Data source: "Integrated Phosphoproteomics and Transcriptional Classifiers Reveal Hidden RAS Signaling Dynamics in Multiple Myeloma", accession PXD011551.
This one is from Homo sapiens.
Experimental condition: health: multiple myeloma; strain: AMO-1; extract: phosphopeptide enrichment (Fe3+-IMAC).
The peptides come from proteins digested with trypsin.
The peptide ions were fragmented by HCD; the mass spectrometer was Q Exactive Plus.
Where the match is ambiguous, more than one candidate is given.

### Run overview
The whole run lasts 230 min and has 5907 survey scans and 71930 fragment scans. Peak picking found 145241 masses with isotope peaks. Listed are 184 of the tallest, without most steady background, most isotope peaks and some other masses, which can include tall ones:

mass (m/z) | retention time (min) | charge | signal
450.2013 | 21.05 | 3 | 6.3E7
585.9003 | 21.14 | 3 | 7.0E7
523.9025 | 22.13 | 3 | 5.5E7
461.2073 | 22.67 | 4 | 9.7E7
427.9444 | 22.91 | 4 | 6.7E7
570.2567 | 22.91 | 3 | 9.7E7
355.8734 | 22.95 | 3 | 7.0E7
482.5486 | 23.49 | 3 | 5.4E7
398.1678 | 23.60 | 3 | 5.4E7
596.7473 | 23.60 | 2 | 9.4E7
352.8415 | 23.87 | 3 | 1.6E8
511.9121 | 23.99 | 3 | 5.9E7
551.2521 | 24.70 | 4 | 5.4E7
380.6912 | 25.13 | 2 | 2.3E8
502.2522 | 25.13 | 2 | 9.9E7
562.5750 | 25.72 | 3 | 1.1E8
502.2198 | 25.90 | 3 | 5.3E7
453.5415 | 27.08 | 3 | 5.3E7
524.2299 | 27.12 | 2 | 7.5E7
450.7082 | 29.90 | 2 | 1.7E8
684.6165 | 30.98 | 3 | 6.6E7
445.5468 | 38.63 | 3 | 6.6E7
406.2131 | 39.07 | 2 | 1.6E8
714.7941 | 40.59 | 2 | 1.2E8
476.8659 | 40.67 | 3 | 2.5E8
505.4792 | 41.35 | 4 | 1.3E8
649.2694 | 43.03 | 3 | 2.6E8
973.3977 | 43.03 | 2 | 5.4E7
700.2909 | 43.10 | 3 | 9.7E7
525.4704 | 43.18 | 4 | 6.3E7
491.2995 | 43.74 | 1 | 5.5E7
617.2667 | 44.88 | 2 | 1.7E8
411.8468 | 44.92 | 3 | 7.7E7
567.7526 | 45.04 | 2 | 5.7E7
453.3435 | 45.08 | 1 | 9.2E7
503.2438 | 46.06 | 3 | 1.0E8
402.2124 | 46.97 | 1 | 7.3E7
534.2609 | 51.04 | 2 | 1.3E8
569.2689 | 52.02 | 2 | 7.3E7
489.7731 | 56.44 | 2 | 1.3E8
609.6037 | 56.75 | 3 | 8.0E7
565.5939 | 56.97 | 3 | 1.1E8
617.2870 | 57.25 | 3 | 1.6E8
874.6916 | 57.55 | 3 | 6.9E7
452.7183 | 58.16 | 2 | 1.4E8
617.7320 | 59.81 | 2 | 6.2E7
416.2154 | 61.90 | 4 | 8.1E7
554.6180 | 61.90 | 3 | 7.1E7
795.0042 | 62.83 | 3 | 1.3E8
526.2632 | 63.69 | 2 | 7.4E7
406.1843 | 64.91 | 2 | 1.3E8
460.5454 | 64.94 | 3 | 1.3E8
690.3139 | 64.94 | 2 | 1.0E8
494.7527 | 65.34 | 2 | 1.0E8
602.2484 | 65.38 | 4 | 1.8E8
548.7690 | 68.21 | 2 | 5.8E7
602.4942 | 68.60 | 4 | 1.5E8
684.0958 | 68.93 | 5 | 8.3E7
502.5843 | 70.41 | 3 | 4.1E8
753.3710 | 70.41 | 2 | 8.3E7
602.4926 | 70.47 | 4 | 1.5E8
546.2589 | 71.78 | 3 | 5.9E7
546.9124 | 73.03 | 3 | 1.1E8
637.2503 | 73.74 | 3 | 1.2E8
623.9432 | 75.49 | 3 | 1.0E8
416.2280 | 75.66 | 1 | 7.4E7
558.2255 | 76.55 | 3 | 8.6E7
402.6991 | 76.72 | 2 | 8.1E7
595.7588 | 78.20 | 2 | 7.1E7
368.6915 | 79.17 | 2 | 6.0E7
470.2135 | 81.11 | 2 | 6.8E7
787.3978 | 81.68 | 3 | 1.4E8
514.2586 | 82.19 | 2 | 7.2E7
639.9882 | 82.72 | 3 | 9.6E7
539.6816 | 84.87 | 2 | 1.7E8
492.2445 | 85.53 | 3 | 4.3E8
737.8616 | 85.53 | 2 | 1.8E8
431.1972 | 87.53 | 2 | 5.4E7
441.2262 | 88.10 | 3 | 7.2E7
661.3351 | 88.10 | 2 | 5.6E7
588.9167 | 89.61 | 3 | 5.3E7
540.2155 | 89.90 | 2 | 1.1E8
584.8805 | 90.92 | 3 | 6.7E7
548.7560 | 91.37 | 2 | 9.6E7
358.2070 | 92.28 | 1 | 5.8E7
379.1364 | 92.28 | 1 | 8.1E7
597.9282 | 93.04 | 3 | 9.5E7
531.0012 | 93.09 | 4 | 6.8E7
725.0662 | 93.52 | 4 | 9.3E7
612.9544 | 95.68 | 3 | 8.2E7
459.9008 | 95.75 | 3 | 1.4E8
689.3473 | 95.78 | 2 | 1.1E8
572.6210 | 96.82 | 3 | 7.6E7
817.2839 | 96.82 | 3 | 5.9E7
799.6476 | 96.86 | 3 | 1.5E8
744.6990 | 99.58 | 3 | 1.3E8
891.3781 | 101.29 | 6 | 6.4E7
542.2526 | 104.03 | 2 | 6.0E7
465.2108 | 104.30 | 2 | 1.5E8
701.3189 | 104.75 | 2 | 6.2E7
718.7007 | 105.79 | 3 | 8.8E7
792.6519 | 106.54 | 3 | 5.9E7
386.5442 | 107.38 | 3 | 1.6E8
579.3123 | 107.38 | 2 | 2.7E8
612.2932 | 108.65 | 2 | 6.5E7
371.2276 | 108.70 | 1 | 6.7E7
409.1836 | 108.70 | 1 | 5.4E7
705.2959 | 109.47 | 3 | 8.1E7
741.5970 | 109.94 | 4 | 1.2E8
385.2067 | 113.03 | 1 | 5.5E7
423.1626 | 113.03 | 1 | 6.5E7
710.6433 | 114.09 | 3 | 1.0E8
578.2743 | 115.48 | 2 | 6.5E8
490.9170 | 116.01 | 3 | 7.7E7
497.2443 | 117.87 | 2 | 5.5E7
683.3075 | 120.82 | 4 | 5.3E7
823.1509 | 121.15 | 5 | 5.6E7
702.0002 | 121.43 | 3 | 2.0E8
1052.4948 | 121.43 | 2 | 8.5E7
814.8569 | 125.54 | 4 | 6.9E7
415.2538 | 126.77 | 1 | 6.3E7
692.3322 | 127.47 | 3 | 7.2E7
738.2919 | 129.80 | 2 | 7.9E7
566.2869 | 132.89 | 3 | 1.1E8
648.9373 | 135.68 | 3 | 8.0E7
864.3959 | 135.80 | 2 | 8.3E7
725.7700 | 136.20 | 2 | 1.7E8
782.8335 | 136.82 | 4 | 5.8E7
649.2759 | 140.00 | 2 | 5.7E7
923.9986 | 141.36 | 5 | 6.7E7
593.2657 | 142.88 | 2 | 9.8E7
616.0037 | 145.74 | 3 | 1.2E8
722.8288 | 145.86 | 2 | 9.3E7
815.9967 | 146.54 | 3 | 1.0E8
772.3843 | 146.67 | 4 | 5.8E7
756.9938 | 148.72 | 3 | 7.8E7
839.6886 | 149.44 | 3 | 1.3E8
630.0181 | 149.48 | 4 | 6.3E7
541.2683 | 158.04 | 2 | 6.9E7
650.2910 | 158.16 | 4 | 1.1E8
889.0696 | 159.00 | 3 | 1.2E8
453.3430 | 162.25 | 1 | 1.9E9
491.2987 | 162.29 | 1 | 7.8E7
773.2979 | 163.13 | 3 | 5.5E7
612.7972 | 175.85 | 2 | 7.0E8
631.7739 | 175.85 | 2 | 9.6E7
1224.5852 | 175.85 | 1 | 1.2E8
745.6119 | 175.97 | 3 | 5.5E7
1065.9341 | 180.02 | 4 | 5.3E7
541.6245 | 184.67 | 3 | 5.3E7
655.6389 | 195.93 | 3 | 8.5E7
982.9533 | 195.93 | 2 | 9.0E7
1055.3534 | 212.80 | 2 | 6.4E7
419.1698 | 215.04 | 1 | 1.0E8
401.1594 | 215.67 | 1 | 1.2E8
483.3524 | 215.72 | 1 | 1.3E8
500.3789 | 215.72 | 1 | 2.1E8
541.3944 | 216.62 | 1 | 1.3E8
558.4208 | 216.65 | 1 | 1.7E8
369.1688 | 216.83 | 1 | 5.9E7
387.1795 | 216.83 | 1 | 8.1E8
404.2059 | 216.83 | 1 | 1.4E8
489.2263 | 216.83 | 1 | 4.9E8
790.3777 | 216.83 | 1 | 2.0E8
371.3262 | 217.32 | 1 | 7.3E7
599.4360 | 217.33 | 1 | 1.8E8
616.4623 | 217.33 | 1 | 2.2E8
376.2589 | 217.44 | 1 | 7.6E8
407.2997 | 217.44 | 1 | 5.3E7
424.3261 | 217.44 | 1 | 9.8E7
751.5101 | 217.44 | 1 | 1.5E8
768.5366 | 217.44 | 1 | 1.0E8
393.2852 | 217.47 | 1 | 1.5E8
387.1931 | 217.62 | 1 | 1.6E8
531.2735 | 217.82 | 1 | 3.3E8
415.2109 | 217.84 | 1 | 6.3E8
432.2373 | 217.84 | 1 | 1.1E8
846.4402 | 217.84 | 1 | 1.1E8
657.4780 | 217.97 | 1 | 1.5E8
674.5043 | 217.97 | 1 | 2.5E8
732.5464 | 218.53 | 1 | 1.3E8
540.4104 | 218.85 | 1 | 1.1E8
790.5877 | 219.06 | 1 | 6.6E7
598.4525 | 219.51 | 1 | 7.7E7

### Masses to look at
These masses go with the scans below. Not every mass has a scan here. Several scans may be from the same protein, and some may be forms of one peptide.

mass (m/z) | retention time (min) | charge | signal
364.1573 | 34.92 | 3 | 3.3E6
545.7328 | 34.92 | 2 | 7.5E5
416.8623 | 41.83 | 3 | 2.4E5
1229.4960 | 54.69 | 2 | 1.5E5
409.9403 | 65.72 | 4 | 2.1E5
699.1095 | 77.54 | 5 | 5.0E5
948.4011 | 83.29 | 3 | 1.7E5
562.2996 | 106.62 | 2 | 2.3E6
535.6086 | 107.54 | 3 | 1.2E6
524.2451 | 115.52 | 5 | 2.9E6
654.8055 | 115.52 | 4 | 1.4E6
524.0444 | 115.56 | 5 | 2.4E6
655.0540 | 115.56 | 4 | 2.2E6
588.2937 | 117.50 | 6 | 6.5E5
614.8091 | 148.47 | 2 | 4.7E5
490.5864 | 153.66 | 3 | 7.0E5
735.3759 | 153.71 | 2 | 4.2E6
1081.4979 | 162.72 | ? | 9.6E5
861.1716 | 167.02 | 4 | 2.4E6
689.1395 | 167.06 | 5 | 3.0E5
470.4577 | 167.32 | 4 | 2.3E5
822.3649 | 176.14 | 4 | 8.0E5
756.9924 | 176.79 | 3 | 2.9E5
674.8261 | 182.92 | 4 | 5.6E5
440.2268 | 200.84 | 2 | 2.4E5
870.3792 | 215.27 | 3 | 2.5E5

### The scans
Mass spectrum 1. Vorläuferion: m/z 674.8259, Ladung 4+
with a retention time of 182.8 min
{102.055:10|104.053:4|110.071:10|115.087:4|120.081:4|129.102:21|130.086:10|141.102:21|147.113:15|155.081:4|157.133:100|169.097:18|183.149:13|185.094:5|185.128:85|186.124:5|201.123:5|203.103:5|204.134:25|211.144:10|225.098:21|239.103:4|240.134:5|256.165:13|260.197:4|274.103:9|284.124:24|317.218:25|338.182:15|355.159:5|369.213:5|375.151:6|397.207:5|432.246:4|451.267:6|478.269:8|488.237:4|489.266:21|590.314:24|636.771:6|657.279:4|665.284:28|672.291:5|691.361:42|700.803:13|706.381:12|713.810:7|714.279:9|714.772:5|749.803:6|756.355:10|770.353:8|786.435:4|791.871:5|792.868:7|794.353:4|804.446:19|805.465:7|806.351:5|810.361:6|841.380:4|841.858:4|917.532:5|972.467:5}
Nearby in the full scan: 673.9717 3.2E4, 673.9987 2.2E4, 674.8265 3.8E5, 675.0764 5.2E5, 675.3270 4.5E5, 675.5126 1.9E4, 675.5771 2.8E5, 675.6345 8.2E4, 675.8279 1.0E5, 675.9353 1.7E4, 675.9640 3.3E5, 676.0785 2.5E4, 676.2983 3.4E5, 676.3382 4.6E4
Peptide: ALAPADLMEHHSGS(+79.97)QGPLLTTGDLGK [55%]; ALAPADLMEHHS(+79.97)GSQGPLLTTGDLGK [35%]
Localization is not certain.
Source protein: Mediator of RNA polymerase II transcription subunit 1 (MED1, Q15648)
Fragment ions (first sequence): 157.13 a2 | 185.13 b2 | 691.36 y7 | 204.13 y2 | 317.22 y3 | 590.31 y6 | 284.12 int. PAD | 141.10 int. AP-CO | 129.10 y1-H2O | 225.10 int. HS | 489.27 y5 | 804.45 y8 | 169.10 int. AP | 147.11 y1 | 256.17 b3 | 183.15 int. PL-CO | 211.14 int. PL | 130.09 y1-NH3 | 102.06 imm. E | 110.07 imm. H | 274.10 int. TGD | 792.87 b16-H3PO4²⁺ | 375.15 int. TTGD | 397.21 int. PADL | 186.12 y2-H2O | 203.10 int. TT | 240.13 int. APA | 185.09 int. TT-H2O | 355.16 int. APAD | 917.53 y9 | 841.86 b16²⁺ | 155.08 int. GP | 104.05 imm. M | 786.44 y8-H2O | 432.25 y4

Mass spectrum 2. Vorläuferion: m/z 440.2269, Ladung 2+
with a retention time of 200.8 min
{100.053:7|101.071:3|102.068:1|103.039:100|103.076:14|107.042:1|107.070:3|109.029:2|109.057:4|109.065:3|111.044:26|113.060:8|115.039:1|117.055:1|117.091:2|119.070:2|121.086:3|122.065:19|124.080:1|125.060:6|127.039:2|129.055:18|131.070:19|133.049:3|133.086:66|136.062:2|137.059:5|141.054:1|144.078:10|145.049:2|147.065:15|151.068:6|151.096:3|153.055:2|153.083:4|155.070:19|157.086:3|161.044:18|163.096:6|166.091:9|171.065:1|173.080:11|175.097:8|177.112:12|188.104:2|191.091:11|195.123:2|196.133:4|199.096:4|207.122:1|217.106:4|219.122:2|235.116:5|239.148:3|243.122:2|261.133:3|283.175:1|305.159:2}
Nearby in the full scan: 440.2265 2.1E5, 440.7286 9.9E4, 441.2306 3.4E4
Peptide: unknown

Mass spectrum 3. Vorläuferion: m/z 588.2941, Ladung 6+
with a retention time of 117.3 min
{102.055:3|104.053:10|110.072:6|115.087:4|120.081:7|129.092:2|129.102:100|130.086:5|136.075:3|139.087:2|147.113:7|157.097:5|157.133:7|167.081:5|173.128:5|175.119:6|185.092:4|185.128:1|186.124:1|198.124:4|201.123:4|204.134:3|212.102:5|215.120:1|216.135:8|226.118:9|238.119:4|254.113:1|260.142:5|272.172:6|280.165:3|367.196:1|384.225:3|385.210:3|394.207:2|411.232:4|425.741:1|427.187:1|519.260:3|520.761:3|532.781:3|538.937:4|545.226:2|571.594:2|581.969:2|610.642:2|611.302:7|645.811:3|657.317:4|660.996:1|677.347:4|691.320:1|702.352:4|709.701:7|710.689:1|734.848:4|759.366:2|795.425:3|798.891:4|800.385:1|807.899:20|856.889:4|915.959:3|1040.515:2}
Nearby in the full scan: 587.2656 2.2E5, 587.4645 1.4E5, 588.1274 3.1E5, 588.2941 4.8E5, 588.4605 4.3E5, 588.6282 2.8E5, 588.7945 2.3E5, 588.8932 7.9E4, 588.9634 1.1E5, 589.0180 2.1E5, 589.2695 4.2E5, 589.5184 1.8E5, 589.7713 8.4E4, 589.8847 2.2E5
Peptide: MKPQGKPSSLMNPSLSKPNIS(+79.97)PSHSRPPGGSDK picked at isotope +1 [85%]; other [15%]
Source protein: Mediator of RNA polymerase II transcription subunit 1 (MED1, Q15648)
Fragment ions: 129.10 y1-H2O | 807.90 y16-H3PO4²⁺ | 104.05 imm. M | 611.30 y12²⁺ | 147.11 y1 | 110.07 imm. H | 212.10 int. PGG | 130.09 y1-NH3 | 260.14 b2 | 657.32 y7 | 411.23 int. KPQG | 702.35 y14-H3PO4²⁺ | 856.89 y16²⁺ | 385.21 int. PSSL | 519.26 y10²⁺ | 645.81 y13-H3PO4²⁺ | 571.59 y16³⁺ | 759.37 y15-H3PO4²⁺

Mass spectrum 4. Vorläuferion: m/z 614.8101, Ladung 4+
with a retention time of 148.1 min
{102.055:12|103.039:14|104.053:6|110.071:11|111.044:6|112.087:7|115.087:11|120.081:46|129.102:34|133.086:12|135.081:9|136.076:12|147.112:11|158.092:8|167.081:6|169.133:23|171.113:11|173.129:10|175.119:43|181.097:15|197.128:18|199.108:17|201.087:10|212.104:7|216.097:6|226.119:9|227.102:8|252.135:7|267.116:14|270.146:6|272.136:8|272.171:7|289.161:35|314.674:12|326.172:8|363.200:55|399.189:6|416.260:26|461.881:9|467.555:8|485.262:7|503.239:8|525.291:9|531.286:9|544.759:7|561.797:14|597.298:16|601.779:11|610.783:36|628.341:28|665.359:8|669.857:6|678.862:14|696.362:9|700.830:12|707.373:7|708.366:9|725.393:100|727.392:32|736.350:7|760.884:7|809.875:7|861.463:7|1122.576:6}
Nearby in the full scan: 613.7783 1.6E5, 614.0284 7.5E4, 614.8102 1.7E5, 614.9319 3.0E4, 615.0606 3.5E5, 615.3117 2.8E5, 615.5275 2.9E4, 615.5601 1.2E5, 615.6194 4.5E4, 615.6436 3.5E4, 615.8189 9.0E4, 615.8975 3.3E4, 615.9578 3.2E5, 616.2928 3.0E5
Peptide: SKRHT(+79.97)LAMTNPTAEIPPDLQR [45%]; S(+79.97)KRHTLAMTNPTAEIPPDLQR [40%]; other [15%]
Localization is not certain.
Source protein: Isoform 4 of Serine/threonine-protein kinase SIK3 (SIK3, Q9Y2K2-8)
Fragment ions (first sequence): 725.39 y6 | 363.20 y6²⁺ | 175.12 y1 | 610.78 b10²⁺ | 628.34 y5 | 416.26 y3 | 199.11 b2-NH3 | 561.80 b10-H3PO4²⁺ | 700.83 b12-H2O²⁺ | 102.06 imm. E | 314.67 y5²⁺ | 601.78 b10-H2O²⁺ | 110.07 imm. H | 201.09 int. AE | 531.29 y4 | 696.36 b13-H3PO4²⁺ | 708.37 y6-NH3 | 158.09 y1-NH3 | 503.24 b8²⁺ | 326.17 int. PDL | 252.14 int. PTA-H2O | 736.35 b13-H2O²⁺ | 809.88 b14²⁺ | 544.76 b9-H2O²⁺ | 112.09 imm. R-NH3 | 760.88 b14-H3PO4²⁺ | 212.10 int. NP | 399.19 int. PTAE | 1122.58 b10-H3PO4 | 216.10 int. TN | 104.05 imm. M | 270.15 int. PTA

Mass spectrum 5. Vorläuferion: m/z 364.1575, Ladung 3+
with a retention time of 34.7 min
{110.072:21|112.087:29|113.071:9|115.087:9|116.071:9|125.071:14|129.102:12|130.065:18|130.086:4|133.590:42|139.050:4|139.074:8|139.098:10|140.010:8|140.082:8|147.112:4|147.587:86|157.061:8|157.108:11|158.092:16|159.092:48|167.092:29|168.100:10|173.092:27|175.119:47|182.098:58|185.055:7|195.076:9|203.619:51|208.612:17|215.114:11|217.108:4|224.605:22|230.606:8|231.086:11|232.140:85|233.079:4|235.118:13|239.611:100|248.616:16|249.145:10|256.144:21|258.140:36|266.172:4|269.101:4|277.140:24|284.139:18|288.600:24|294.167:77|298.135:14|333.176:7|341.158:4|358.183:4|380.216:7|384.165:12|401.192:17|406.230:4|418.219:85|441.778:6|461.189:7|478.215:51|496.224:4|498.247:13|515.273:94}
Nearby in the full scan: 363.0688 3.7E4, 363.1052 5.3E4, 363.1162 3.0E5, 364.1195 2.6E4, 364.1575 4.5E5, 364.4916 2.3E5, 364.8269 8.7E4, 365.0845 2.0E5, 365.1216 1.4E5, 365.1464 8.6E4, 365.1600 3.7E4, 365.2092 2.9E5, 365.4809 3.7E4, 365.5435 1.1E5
Peptide: RHS(+79.97)DPWGR [99%]
Source protein: PHD finger protein 3 (PHF3, Q92576)
Fragment ions: 239.61 b4-H3PO4²⁺ | 515.27 y4 | 147.59 b2²⁺ | 418.22 y3 | 232.14 y2 | 294.17 b2 | 182.10 b3-H3PO4²⁺ | 478.22 b4-H3PO4 | 159.09 imm. W | 175.12 y1 | 258.14 y4²⁺ | 112.09 imm. R-NH3 | 288.60 b4²⁺ | 277.14 b2-NH3 | 256.14 int. PW-CO | 110.07 imm. H | 284.14 int. PW | 401.19 y3-NH3 | 158.09 y1-NH3 | 498.25 y4-NH3 | 215.11 y2-NH3 | 231.09 b3²⁺ | 157.11 y1-H2O | 139.07 b2-NH3²⁺ | 266.17 a2 | 341.16 int. PWG

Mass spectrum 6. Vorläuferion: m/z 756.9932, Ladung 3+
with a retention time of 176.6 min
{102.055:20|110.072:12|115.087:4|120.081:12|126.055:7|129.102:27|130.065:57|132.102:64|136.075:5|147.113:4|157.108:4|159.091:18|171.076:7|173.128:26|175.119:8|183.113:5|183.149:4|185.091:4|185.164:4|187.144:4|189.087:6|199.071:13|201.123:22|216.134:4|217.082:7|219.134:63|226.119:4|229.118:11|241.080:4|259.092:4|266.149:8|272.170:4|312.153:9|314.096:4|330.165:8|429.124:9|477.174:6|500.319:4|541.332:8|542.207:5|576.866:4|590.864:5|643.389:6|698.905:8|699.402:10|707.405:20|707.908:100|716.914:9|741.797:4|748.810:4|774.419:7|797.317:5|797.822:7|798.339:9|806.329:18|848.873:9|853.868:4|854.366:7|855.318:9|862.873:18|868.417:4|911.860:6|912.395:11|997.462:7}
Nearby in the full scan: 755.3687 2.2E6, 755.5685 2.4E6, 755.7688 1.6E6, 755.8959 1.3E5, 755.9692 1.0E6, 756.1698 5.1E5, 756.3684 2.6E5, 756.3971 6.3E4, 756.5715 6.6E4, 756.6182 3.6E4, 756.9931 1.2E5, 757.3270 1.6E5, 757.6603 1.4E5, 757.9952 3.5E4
Peptide: KSKHEEEEWT(+79.97)DDDLVESL [99%]
Source protein: Cyclin-H (CCNH, P51946)
Fragment ions: 132.10 y1 | 219.13 y2 | 201.12 y2-H2O | 102.06 imm. E | 862.87 b14-H3PO4²⁺ | 806.33 b13-H3PO4²⁺ | 159.09 imm. W | 110.07 imm. H | 855.32 b13²⁺ | 330.17 y3-H2O | 997.46 b8 | 911.86 b14²⁺ | 748.81 b12-H3PO4²⁺ | 868.42 b7 | 216.13 b2

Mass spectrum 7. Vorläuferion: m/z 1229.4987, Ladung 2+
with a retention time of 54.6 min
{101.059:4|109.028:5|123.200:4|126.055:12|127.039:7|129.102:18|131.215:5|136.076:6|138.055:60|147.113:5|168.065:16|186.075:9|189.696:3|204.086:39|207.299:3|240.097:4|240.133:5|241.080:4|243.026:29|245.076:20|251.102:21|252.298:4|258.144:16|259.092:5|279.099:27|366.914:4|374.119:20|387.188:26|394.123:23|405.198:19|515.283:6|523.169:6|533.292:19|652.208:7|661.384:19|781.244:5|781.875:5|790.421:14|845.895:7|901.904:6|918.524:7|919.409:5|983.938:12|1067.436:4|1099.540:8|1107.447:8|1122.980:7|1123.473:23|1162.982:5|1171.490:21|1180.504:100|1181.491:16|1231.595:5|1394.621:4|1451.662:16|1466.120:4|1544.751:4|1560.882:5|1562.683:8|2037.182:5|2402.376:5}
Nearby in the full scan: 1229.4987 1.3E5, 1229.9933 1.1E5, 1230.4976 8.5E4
Peptide: not identified

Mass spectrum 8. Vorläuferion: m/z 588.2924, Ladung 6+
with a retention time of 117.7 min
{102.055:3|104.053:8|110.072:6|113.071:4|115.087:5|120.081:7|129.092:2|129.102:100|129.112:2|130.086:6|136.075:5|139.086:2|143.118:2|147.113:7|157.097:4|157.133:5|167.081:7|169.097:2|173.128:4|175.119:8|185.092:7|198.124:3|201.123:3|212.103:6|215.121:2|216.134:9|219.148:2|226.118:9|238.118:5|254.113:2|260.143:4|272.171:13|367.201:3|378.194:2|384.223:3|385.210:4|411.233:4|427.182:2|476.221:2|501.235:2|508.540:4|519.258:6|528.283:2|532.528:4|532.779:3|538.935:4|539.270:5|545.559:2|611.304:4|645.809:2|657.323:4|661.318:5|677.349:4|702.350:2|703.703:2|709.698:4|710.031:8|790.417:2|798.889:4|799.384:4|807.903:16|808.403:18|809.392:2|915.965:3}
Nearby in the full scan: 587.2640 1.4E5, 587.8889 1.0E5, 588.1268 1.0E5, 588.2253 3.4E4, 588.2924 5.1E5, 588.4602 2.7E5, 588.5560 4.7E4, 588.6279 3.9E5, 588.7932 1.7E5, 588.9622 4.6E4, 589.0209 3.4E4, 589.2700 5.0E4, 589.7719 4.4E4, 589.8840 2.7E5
Peptide: MKPQGKPSSLMNPSLSKPNIS(+79.97)PSHSRPPGGSDK picked at isotope +1 [60%]; MKPQGKPSSLMNPSLSKPN(+0.98)IS(+79.97)PSHSRPPGGSDK [15%]; MKPQ(+0.98)GKPSSLMNPSLSKPNIS(+79.97)PSHSRPPGGSDK [10%]; other [15%]
The 1 Da shift has two readings: isotope or deamidation.
Source protein: Mediator of RNA polymerase II transcription subunit 1 (MED1, Q15648)
Fragment ions (first sequence): 129.10 y1-H2O | 808.40 y16-H3PO4²⁺+i | 807.90 y16-H3PO4²⁺ | 104.05 imm. M | 147.11 y1 | 130.09 y1-NH3 | 110.07 imm. H | 519.26 y10²⁺ | 657.32 y7 | 260.14 b2 | 611.30 y12²⁺ | 501.24 y14³⁺ | 129.11 imm. R | 702.35 y14-H3PO4²⁺ | 790.42 b15-NH3²⁺ | 645.81 y13-H3PO4²⁺

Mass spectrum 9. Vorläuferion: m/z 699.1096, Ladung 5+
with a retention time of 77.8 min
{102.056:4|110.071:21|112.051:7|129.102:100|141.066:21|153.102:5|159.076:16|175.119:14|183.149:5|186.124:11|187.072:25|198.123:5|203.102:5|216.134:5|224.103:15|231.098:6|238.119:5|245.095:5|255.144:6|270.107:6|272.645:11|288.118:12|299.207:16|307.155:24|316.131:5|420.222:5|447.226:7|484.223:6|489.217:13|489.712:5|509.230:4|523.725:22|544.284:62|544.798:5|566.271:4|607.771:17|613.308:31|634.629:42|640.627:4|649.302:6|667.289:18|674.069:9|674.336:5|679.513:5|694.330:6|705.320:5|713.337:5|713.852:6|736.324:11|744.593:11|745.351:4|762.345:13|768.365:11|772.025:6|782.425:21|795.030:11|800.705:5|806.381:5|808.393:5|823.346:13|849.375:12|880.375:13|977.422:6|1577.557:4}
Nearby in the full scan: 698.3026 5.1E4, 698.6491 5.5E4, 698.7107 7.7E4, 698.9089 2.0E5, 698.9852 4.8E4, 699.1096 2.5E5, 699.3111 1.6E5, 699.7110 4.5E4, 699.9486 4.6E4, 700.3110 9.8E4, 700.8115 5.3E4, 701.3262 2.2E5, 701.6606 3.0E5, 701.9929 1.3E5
Peptide: ADTEGKS(+79.97)PSHSSSNRPFTPPTSTGGSKS(+79.97)PGSAGR picked at isotope +2 [40%]; ADTEGKSPSHSSSNRPFT(+79.97)PPTSTGGSKS(+79.97)PGSAGR picked at isotope +2 [15%]; ADTEGKSPSHS(+79.97)SSNRPFTPPTSTGGSKS(+79.97)PGSAGR picked at isotope +2 [5%]; ADTEGKSPS(+79.97)HSSSNRPFTPPTSTGGSKS(+79.97)PGSAGR picked at isotope +2 [5%]; other [35%]
Localization is not certain.
Source protein: Mediator of RNA polymerase II transcription subunit 1 (MED1, Q15648), if the peptide is right
Fragment ions (first sequence): 544.28 y6 | 613.31 y7-H3PO4 | 187.07 b2 | 307.16 y7-H3PO4²⁺ | 110.07 imm. H | 159.08 a2 | 175.12 y1 | 762.35 y16²⁺ | 288.12 b3 | 272.65 y6²⁺ | 447.23 y5 | 270.11 b3-H2O | 800.71 y24³⁺ | 102.06 imm. E

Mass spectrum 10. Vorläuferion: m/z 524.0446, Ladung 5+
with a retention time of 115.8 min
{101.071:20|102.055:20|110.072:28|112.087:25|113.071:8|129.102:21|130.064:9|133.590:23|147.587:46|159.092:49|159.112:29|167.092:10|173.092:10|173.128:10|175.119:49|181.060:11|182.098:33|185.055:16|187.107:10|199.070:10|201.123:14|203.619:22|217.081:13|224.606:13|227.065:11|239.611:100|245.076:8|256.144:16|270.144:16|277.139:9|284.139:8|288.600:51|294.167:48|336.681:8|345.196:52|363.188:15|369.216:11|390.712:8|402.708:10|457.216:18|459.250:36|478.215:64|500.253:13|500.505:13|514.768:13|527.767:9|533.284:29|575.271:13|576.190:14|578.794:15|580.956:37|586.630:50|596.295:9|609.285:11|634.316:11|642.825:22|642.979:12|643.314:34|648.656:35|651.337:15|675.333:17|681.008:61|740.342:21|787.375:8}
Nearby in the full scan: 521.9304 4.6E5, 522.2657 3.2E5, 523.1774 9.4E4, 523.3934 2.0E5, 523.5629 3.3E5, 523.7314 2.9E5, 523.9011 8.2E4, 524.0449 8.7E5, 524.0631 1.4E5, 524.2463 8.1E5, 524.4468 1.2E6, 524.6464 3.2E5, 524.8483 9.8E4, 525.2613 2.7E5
Against scan 5, this peptide measures about 1525.74 Da heavier. Recurring here: scan 5's b2, b2²⁺, b4²⁺ and y1.
Peptide: RHS(+79.97)DPWGRQDQQQLDRPFNR [99%]
Source protein: PHD finger protein 3 (PHF3, Q92576)
Fragment ions: 239.61 b4-H3PO4²⁺ | 478.22 b4-H3PO4 | 681.01 y16³⁺ | 345.20 y5²⁺ | 288.60 b4²⁺ | 586.63 y14³⁺ | 175.12 y1 | 159.09 imm. W | 294.17 b2 | 147.59 b2²⁺ | 459.25 y7²⁺ | 648.66 y15³⁺ | 182.10 b3-H3PO4²⁺ | 533.28 y4 | 110.07 imm. H | 112.09 imm. R-NH3 | 642.83 y10-NH3²⁺ | 740.34 int. PWGRQD | 101.07 imm. Q | 457.22 int. GRQD | 256.14 int. PW-CO | 578.79 y9-NH3²⁺ | 651.34 y10²⁺ | 363.19 b3-H3PO4 | 576.19 b4 | 575.27 b5-H3PO4 | 514.77 y8-NH3²⁺ | 609.29 b10-H3PO4²⁺ | 402.71 y6²⁺ | 277.14 b2-NH3 | 284.14 int. PW | 336.68 y5-NH3²⁺

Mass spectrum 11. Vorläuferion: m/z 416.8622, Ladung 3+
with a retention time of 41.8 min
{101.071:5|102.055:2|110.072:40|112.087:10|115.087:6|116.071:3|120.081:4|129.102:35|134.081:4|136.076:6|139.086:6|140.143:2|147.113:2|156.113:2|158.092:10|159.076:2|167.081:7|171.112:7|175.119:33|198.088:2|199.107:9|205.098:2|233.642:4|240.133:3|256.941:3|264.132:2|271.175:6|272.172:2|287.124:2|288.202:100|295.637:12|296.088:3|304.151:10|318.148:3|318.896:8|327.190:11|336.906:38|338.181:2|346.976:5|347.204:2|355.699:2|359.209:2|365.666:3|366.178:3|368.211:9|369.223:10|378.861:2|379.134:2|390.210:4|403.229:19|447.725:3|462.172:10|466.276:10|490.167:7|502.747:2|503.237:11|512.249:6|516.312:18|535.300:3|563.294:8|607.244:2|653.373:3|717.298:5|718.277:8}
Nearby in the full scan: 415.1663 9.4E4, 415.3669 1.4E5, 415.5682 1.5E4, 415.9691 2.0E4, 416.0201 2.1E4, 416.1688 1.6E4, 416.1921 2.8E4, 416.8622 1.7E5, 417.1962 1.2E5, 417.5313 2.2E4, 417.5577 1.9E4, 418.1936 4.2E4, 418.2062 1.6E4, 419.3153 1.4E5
Peptide: KQDS(+79.97)GHLDLR [99%]
Source protein: N(6)-adenosine-methyltransferase catalytic subunit METTL3 (METTL3, Q86U44)
Fragment ions: 288.20 y2 | 110.07 imm. H | 175.12 y1 | 403.23 y3 | 516.31 y4 | 327.19 y5²⁺ | 112.09 imm. R-NH3 | 158.09 y1-NH3 | 271.18 y2-NH3 | 101.07 imm. Q | 390.21 y7-H3PO4²⁺ | 653.37 y5 | 318.15 b6-H3PO4²⁺ | 366.18 int. HLD | 240.13 b2-NH3 | 447.73 y8-H3PO4²⁺ | 355.70 y6²⁺

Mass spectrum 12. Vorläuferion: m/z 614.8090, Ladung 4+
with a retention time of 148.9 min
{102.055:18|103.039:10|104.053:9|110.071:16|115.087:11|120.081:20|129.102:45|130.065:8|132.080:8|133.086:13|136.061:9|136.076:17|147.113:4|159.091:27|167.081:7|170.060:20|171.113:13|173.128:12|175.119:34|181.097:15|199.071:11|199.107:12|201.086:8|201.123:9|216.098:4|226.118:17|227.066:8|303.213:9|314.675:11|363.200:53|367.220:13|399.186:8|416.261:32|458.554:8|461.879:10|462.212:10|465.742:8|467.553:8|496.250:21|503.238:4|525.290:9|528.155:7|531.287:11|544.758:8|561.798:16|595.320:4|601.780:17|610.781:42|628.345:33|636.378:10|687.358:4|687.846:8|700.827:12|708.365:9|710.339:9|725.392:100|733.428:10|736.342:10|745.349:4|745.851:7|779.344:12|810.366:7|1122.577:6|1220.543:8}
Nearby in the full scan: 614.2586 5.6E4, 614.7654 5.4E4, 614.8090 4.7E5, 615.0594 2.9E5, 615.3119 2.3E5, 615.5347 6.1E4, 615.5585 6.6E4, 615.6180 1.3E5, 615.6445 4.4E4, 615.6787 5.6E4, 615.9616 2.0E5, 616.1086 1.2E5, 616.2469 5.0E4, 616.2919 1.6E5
Peptide: S(+79.97)KRHTLAMTNPTAEIPPDLQR [55%]; SKRHT(+79.97)LAMTNPTAEIPPDLQR [30%]; other [15%]
Localization is not certain.
Source protein: Isoform 4 of Serine/threonine-protein kinase SIK3 (SIK3, Q9Y2K2-8)
Fragment ions (first sequence): 725.39 y6 | 363.20 y6²⁺ | 610.78 b10²⁺ | 175.12 y1 | 628.35 y5 | 416.26 y3 | 102.06 imm. E | 601.78 b10-H2O²⁺ | 110.07 imm. H | 561.80 b10-H3PO4²⁺ | 181.10 int. PT-H2O | 171.11 int. PT-CO | 700.83 b12-H2O²⁺ | 199.11 int. PT | 314.68 y5²⁺ | 531.29 y4 | 736.34 b13-H2O²⁺ | 708.37 y6-NH3 | 104.05 imm. M | 399.19 int. PTAE | 201.09 int. AE | 544.76 b9-H2O²⁺ | 1220.54 b10 | 745.85 b13²⁺+i | 1122.58 b10-H3PO4 | 216.10 int. TN | 745.35 b13²⁺ | 503.24 b8²⁺

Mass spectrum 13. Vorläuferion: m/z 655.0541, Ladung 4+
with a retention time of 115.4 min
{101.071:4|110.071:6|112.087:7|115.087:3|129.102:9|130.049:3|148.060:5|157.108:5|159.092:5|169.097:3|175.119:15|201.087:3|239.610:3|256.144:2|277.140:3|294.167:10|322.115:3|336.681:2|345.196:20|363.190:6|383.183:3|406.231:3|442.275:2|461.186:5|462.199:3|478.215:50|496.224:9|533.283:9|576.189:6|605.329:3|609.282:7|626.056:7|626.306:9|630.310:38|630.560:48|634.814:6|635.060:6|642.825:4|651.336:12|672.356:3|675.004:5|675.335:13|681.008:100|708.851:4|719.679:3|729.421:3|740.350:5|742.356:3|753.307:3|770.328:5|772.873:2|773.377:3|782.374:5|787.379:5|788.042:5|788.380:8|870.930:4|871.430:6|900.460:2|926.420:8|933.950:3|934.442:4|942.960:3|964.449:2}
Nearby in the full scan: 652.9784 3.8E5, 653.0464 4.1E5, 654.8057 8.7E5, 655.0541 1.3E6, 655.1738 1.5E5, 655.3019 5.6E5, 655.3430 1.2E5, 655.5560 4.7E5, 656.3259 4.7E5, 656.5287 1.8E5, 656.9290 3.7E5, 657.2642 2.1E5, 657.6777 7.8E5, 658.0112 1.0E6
Peptide: RHS(+79.97)DPWGRQDQQQLDRPFNR picked at isotope +1 [90%]
Source protein: PHD finger protein 3 (PHF3, Q92576)
Fragment ions: 681.01 y16³⁺ | 478.22 b4-H3PO4 | 630.56 p-H3PO4⁴⁺+i | 630.31 p-H3PO4⁴⁺ | 345.20 y5²⁺ | 175.12 y1 | 651.34 y10²⁺ | 294.17 b2 | 533.28 y4 | 788.38 y6-NH3+i | 609.28 b10-H3PO4²⁺ | 112.09 imm. R-NH3 | 110.07 imm. H | 363.19 b3-H3PO4 | 576.19 b4 | 871.43 y14-NH3²⁺+i | 157.11 y1-H2O | 740.35 int. PWGRQD | 159.09 imm. W | 787.38 y6-NH3 | 870.93 y14-NH3²⁺ | 101.07 imm. Q | 642.83 y10-NH3²⁺ | 708.85 y11²⁺ | 672.36 y5-NH3 | 239.61 b4-H3PO4²⁺ | 773.38 y12²⁺+i | 277.14 b2-NH3 | 772.87 y12²⁺ | 900.46 y7-NH3 | 336.68 y5-NH3²⁺

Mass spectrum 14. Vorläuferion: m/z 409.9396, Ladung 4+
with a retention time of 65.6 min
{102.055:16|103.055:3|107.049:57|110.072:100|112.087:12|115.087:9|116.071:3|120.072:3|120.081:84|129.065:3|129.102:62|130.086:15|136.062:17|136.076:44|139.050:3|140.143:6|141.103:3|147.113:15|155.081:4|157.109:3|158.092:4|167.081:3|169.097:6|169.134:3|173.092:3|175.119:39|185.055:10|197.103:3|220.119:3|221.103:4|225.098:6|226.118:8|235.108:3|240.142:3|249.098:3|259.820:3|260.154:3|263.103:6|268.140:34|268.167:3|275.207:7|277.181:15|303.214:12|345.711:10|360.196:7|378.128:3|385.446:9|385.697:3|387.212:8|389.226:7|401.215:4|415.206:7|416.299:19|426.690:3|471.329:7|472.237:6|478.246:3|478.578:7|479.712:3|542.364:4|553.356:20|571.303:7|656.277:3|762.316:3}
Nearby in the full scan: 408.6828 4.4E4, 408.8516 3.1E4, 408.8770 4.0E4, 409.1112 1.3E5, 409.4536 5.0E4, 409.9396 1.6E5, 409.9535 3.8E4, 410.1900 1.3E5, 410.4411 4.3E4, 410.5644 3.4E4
Peptide: (-17.03)-QRFYS(+79.97)DSHHLKR [75%]; (-17.03)-QRFY(+79.97)SDSHHLKR [20%]
Localization is not certain.
Source protein: PHD finger protein 3 (PHF3, Q92576)
Fragment ions (first sequence): 110.07 imm. H | 120.08 imm. F | 136.08 imm. Y | 175.12 y1 | 268.14 b2 | 553.36 y4 | 416.30 y3 | 277.18 y4²⁺ | 303.21 y2 | 112.09 imm. R-NH3 | 345.71 y5²⁺ | 385.45 p-H3PO4⁴⁺ | 387.21 a3 | 415.21 b3 | 389.23 y6²⁺ | 225.10 int. SH | 158.09 y1-NH3 | 762.32 b6-H3PO4 | 197.10 int. SH-CO | 157.11 y1-H2O | 240.14 a2 | 385.70 p-H3PO4⁴⁺+i | 259.82 y6³⁺

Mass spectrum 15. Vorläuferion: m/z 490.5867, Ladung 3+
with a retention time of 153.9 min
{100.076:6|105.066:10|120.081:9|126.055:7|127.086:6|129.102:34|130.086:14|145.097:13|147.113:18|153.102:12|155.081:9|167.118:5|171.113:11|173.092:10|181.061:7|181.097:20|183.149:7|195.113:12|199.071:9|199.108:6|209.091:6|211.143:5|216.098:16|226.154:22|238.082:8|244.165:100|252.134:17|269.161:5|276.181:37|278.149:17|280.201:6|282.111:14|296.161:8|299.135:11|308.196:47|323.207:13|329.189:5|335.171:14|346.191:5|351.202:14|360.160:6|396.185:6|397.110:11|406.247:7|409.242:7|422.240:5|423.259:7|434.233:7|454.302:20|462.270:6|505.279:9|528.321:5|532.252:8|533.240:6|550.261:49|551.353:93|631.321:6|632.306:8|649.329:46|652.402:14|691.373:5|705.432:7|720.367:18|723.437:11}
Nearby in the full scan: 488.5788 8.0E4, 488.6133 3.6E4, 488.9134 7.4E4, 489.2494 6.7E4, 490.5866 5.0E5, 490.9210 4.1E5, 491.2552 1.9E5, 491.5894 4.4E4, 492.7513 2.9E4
Peptide: SQT(+79.97)PPGVATPPIPK [98%]
Source protein: Mediator of RNA polymerase II transcription subunit 1 (MED1, Q15648)
Fragment ions: 244.17 y2 | 551.35 y5 | 550.26 b6-H3PO4 | 308.20 int. PPI | 649.33 b7-H3PO4 | 276.18 y5²⁺ | 129.10 y1-H2O | 226.15 y2-H2O | 181.10 int. TP-H2O | 454.30 y4 | 147.11 y1 | 720.37 b8-H3PO4 | 278.15 int. TPP-H2O | 252.13 int. PPG | 216.10 b2 | 130.09 y1-NH3 | 351.20 int. PPGV | 652.40 y6 | 145.10 int. AT-CO | 195.11 int. PP | 299.14 b3-H3PO4 | 723.44 y7 | 397.11 b3 | 171.11 int. VA | 173.09 int. AT | 199.07 b2-NH3 | 155.08 int. PG | 296.16 int. TPP | 183.15 int. PI-CO | 409.24 int. TPPI | 705.43 y7-H2O | 199.11 int. TP | 396.19 b4-H3PO4 | 127.09 int. PG-CO | 422.24 int. PPGVA | 167.12 int. PP-CO | 211.14 int. PI

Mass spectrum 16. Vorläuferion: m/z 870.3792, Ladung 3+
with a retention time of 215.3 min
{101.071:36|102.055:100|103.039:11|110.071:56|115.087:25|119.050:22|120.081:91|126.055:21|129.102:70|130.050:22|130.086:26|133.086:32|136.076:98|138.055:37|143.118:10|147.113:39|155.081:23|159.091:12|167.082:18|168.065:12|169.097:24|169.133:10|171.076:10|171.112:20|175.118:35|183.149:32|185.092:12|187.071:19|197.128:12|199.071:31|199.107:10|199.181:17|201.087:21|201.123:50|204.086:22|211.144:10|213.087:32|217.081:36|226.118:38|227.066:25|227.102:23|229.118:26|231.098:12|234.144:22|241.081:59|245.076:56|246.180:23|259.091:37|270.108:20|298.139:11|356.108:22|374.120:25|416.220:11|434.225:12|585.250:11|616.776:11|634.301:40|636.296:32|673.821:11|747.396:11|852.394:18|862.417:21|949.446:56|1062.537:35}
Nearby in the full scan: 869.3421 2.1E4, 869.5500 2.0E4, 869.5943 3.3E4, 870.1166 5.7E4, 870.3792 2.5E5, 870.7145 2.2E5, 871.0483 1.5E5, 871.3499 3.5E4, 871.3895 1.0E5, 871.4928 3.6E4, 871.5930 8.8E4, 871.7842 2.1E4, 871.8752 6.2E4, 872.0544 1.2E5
Peptide: LSSSDS(+79.97)IGPDVT(+79.97)DILSDIAEEASK [25%]; LSSS(+79.97)DS(+79.97)IGPDVTDILSDIAEEASK [15%]; LSS(+79.97)SDS(+79.97)IGPDVTDILSDIAEEASK [15%]; LSSS(+79.97)DSIGPDVT(+79.97)DILSDIAEEASK [10%]; other [35%]
Localization is not certain.
Source protein: Mediator of RNA polymerase II transcription subunit 1 (MED1, Q15648), if the peptide is right
Fragment ions (first sequence): 102.06 imm. E | 129.10 y1-H2O | 949.45 y9 | 201.12 b2 | 634.30 y6 | 147.11 y1 | 1062.54 y10 | 130.09 y1-NH3 | 234.14 y2 | 862.42 y8 | 434.23 y4 | 747.40 y7 | 416.22 y4-H2O

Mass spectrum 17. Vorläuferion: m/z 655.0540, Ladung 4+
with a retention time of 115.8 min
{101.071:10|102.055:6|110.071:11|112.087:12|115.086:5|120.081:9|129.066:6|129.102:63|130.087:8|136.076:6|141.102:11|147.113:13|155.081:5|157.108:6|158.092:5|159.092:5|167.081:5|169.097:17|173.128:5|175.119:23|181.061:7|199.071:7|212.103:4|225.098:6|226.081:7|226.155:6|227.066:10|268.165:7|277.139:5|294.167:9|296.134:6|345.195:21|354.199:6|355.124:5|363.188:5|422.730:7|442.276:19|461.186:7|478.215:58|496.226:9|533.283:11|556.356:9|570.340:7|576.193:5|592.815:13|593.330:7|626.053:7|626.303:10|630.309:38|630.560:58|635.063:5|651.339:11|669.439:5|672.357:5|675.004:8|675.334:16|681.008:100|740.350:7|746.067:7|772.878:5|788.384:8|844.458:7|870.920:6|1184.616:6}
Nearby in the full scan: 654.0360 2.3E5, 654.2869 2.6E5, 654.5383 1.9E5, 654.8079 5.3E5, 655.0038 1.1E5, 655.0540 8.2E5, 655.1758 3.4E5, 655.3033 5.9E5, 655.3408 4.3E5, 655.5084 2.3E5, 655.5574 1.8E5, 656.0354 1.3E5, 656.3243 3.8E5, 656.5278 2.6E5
Peptide: RHS(+79.97)DPWGRQDQQQLDRPFNR picked at isotope +1 [90%]
Source protein: PHD finger protein 3 (PHF3, Q92576)
Fragment ions: 681.01 y16³⁺ | 478.22 b4-H3PO4 | 630.56 p-H3PO4⁴⁺+i | 630.31 p-H3PO4⁴⁺ | 175.12 y1 | 345.20 y5²⁺ | 112.09 imm. R-NH3 | 533.28 y4 | 651.34 y10²⁺ | 110.07 imm. H | 101.07 imm. Q | 294.17 b2 | 120.08 imm. F | 740.35 int. PWGRQD | 157.11 y1-H2O | 159.09 imm. W | 277.14 b2-NH3 | 363.19 b3-H3PO4 | 158.09 y1-NH3 | 576.19 b4 | 672.36 y5-NH3 | 772.88 y12²⁺

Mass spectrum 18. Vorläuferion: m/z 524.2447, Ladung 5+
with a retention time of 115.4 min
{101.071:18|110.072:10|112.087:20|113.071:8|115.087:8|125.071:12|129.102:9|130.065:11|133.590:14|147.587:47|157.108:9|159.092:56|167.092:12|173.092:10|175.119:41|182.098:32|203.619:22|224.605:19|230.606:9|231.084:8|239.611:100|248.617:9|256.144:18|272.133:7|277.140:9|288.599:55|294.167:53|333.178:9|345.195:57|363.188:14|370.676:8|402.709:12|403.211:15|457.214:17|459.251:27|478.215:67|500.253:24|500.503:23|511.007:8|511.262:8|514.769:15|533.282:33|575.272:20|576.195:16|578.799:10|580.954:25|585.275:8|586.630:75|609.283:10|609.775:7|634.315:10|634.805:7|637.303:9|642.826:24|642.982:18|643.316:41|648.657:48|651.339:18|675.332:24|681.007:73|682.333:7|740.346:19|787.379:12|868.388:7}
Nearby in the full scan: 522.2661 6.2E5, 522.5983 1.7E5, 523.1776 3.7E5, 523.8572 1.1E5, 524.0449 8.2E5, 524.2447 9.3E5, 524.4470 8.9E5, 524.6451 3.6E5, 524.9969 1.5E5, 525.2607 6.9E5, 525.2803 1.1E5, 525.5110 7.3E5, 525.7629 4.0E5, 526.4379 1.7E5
Peptide: RHS(+79.97)DPWGRQDQQQLDRPFNR picked at isotope +1 [95%]
Source protein: PHD finger protein 3 (PHF3, Q92576)
Fragment ions: 239.61 b4-H3PO4²⁺ | 586.63 y14³⁺ | 681.01 y16³⁺ | 478.22 b4-H3PO4 | 345.20 y5²⁺ | 159.09 imm. W | 288.60 b4²⁺ | 294.17 b2 | 648.66 y15³⁺ | 147.59 b2²⁺ | 175.12 y1 | 533.28 y4 | 182.10 b3-H3PO4²⁺ | 459.25 y7²⁺ | 642.83 y10-NH3²⁺ | 575.27 b5-H3PO4 | 112.09 imm. R-NH3 | 740.35 int. PWGRQD | 651.34 y10²⁺ | 101.07 imm. Q | 457.21 int. GRQD | 576.20 b4 | 403.21 y6²⁺+i | 514.77 y8-NH3²⁺ | 363.19 b3-H3PO4 | 402.71 y6²⁺ | 787.38 y6-NH3 | 609.28 b10-H3PO4²⁺ | 578.80 y9-NH3²⁺ | 110.07 imm. H | 157.11 y1-H2O | 277.14 b2-NH3 | 231.08 b3²⁺ | 272.13 y2-NH3

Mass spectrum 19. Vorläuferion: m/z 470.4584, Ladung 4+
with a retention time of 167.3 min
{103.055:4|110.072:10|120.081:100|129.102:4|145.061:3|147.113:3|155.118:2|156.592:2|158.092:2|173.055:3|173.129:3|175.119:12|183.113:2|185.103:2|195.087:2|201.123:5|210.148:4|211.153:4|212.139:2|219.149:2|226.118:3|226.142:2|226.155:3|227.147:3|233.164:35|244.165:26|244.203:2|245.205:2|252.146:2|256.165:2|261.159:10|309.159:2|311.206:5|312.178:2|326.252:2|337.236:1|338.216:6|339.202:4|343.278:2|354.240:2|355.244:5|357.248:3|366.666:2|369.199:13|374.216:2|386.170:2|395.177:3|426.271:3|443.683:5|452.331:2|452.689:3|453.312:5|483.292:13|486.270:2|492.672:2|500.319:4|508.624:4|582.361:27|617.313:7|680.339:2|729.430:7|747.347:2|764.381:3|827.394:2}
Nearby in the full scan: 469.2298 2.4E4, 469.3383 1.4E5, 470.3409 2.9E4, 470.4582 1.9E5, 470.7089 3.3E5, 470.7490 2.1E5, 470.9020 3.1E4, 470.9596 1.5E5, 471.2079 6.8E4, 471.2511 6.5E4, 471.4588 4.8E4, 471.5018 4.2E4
Peptide: not identified

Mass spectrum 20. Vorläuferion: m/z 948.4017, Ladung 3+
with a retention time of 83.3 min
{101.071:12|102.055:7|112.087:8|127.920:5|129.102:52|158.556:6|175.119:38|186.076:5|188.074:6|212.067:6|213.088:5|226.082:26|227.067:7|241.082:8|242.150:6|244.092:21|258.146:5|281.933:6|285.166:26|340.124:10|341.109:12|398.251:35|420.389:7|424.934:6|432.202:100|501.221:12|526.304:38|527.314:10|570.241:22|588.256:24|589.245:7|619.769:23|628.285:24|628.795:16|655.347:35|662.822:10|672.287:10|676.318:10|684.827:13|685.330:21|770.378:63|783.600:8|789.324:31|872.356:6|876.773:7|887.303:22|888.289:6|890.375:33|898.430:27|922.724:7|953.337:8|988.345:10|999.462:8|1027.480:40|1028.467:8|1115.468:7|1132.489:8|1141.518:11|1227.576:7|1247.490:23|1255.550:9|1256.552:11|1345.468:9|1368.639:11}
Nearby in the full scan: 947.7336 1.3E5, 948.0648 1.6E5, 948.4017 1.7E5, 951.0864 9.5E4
Peptide: RQLQEDQENNLQDNQTSNSS(+79.97)PC(+57.02)R picked at isotope +2 [95%]
Source protein: PHD finger protein 3 (PHF3, Q92576)
Fragment ions: 432.20 y3 | 770.38 b6 | 1027.48 b8 | 175.12 y1 | 526.30 b4 | 655.35 b5 | 398.25 b3 | 890.38 y8-H3PO4 | 789.32 y7-H3PO4 | 898.43 b7 | 285.17 b2 | 588.26 y5-H3PO4 | 628.29 b10²⁺ | 619.77 b10-NH3²⁺ | 1247.49 y11-H3PO4 | 887.30 y7 | 244.09 int. DQ | 685.33 b11²⁺+i | 684.83 b11²⁺ | 101.07 imm. Q | 501.22 y4-H3PO4 | 1141.52 b9 | 1256.55 b10+i | 1368.64 b11 | 988.35 y8 | 676.32 b11-NH3²⁺ | 1255.55 b10 | 1345.47 y11 | 112.09 imm. R-NH3 | 1132.49 y10-H3PO4 | 102.06 imm. E | 242.15 int. QL

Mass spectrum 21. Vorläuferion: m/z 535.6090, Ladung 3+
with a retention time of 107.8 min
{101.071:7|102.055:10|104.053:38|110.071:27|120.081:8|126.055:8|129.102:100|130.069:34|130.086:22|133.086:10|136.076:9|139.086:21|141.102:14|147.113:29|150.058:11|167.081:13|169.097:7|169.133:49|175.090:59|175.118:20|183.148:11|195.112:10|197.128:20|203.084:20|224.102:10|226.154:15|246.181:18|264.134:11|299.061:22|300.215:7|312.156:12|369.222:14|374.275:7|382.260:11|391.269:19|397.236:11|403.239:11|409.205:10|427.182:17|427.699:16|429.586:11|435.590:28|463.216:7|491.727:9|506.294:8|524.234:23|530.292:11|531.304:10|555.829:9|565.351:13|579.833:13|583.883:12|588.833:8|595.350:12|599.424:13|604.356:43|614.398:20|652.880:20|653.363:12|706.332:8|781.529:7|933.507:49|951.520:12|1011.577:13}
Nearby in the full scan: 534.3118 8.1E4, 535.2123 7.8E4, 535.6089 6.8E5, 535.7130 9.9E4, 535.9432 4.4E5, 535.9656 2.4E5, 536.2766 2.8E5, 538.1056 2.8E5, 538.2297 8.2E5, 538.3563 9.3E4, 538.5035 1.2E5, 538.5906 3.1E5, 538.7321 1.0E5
Peptide: MAPPVDDLS(+79.97)PKKVK [99%]
Source protein: PHD finger protein 3 (PHF3, Q92576)
Fragment ions: 129.10 y1-H2O | 175.09 a2 | 604.36 y11-H3PO4²⁺ | 104.05 imm. M | 147.11 y1 | 524.23 int. PPVDD | 130.09 y1-NH3 | 652.88 y12-H3PO4²⁺ | 203.08 b2 | 391.27 y7-H3PO4²⁺ | 246.18 y2 | 427.18 int. PVDD | 1011.58 y9-H3PO4 | 599.42 y5 | 312.16 int. PVD | 409.21 int. PPVD | 555.83 y10-H3PO4²⁺ | 506.29 y9-H3PO4²⁺ | 300.22 y5²⁺ | 374.28 y3 | 781.53 y7-H3PO4

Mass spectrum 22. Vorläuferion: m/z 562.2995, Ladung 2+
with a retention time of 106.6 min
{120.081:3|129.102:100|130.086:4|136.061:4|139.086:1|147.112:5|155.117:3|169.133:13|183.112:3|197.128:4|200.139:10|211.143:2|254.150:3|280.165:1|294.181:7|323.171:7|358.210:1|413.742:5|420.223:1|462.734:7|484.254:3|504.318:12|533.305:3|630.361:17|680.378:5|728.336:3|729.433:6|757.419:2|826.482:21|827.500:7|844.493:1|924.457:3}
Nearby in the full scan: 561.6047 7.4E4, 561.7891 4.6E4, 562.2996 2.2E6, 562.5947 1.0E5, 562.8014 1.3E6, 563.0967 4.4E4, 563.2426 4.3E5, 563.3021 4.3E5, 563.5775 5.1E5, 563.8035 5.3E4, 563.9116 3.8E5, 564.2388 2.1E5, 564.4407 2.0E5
Peptide: AKPVGS(+79.97)PLFK [99%]
Source protein: PHD finger protein 3 (PHF3, Q92576)
Fragment ions: 129.10 y1-H2O | 826.48 y8-H3PO4 | 630.36 y6-H3PO4 | 504.32 y4 | 200.14 b2 | 462.73 y8²⁺ | 294.18 y2 | 729.43 y7-H3PO4 | 147.11 y1 | 413.74 y8-H3PO4²⁺ | 130.09 y1-NH3 | 924.46 y8 | 728.34 y6 | 183.11 b2-NH3 | 254.15 int. PVG | 120.08 imm. F | 280.17 b3-NH3 | 358.21 int. PLF

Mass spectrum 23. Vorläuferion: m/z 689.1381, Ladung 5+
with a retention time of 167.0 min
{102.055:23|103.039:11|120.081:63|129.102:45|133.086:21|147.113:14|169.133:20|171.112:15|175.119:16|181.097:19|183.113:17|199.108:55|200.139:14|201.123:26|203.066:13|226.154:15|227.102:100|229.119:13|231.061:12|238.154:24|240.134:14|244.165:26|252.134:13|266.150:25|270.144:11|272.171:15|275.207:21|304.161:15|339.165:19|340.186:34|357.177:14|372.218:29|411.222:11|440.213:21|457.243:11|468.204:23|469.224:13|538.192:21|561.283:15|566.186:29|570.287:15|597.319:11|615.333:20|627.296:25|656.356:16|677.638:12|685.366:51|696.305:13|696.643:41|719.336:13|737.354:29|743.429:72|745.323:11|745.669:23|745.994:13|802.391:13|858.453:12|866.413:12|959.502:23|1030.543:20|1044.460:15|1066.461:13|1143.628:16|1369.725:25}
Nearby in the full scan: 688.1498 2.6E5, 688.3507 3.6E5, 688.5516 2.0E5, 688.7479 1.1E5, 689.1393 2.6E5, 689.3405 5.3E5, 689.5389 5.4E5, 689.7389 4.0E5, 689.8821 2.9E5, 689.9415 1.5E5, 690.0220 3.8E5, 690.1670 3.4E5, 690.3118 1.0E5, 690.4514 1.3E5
Peptide: SDS(+79.97)PVPTAPTSGGPKPSTASAVPELATDPELEKK [85%]; other [15%]
Source protein: N(6)-adenosine-methyltransferase catalytic subunit METTL3 (METTL3, Q86U44)
Fragment ions: 743.43 y6 | 685.37 y12²⁺ | 129.10 y1-H2O | 340.19 int. PEL | 737.35 b8-H3PO4 | 566.19 b5 | 372.22 y6²⁺ | 1369.73 y12 | 627.30 int. PELATD | 468.20 b5-H3PO4 | 102.06 imm. E | 959.50 y8 | 538.19 a5 | 275.21 y2 | 1030.54 y9 | 1143.63 y10 | 147.11 y1 | 357.18 int. APTS | 252.13 int. PTA-H2O | 203.07 b2 | 858.45 y7 | 270.14 int. PTA | 597.32 int. PELEK | 457.24 y12³⁺ | 411.22 int. PELA

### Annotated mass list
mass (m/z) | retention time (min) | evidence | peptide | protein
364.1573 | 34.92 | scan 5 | RHS(+79.97)DPWGR | PHF3
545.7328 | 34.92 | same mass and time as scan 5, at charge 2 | RHS(+79.97)DPWGR | PHF3
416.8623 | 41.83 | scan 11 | KQDS(+79.97)GHLDLR | METTL3
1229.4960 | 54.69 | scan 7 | unassigned | -
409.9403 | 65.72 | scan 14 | (-17.03)-QRFYS(+79.97)DSHHLKR (site uncertain) | PHF3
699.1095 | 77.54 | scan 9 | ADTEGKS(+79.97)PSHSSSNRPFTPPTSTGGSKS(+79.97)PGSAGR picked at isotope +2 (only a guess) | MED1, if the peptide is right
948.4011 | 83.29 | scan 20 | RQLQEDQENNLQDNQTSNSS(+79.97)PC(+57.02)R picked at isotope +2 | PHF3
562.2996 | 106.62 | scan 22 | AKPVGS(+79.97)PLFK | PHF3
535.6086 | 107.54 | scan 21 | MAPPVDDLS(+79.97)PKKVK | PHF3
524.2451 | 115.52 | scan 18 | RHS(+79.97)DPWGRQDQQQLDRPFNR picked at isotope +1 | PHF3
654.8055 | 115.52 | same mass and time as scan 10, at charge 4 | RHS(+79.97)DPWGRQDQQQLDRPFNR | PHF3
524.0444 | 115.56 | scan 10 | RHS(+79.97)DPWGRQDQQQLDRPFNR | PHF3
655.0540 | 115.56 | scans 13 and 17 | RHS(+79.97)DPWGRQDQQQLDRPFNR picked at isotope +1 | PHF3
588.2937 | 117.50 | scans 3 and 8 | MKPQGKPSSLMNPSLSKPNIS(+79.97)PSHSRPPGGSDK picked at isotope +1 | MED1
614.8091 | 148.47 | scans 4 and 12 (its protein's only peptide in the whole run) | S(+79.97)KRHTLAMTNPTAEIPPDLQR (site uncertain) | SIK3 (rests on one peptide)
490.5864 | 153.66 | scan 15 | SQT(+79.97)PPGVATPPIPK | MED1
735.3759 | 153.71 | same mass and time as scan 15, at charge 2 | SQT(+79.97)PPGVATPPIPK | MED1
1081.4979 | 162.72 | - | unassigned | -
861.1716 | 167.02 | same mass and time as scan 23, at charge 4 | SDS(+79.97)PVPTAPTSGGPKPSTASAVPELATDPELEKK | METTL3
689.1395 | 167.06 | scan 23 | SDS(+79.97)PVPTAPTSGGPKPSTASAVPELATDPELEKK | METTL3
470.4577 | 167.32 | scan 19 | unassigned | -
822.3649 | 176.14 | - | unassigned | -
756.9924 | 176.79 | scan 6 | KSKHEEEEWT(+79.97)DDDLVESL | CCNH
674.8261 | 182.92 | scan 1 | ALAPADLMEHHSGS(+79.97)QGPLLTTGDLGK (site uncertain) | MED1
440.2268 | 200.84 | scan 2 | unassigned | -
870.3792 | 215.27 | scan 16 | LSSSDS(+79.97)IGPDVT(+79.97)DILSDIAEEASK (only a guess) | MED1, if the peptide is right

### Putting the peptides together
- Scans 1, 3, 8 and 15: 3 peptides of Mediator of RNA polymerase II transcription subunit 1 (MED1, Q15648). These scans cover residues 940-965, 1049-1062 and 1172-1204 of its 1581 residues. Scans 9 and 16 may belong here too.
- Scans 5, 10, 13, 14, 17, 18, 20, 21 and 22: 6 peptides of PHD finger protein 3 (PHF3, Q92576). These scans cover residues 278-287, 1125-1138, 1595-1617, 1896-1915 and 1921-1932 of its 2039 residues.
- Scans 11 and 23: 2 peptides of N(6)-adenosine-methyltransferase catalytic subunit METTL3 (METTL3, Q86U44). These scans cover residues 27-36 and 48-81 of its 580 residues.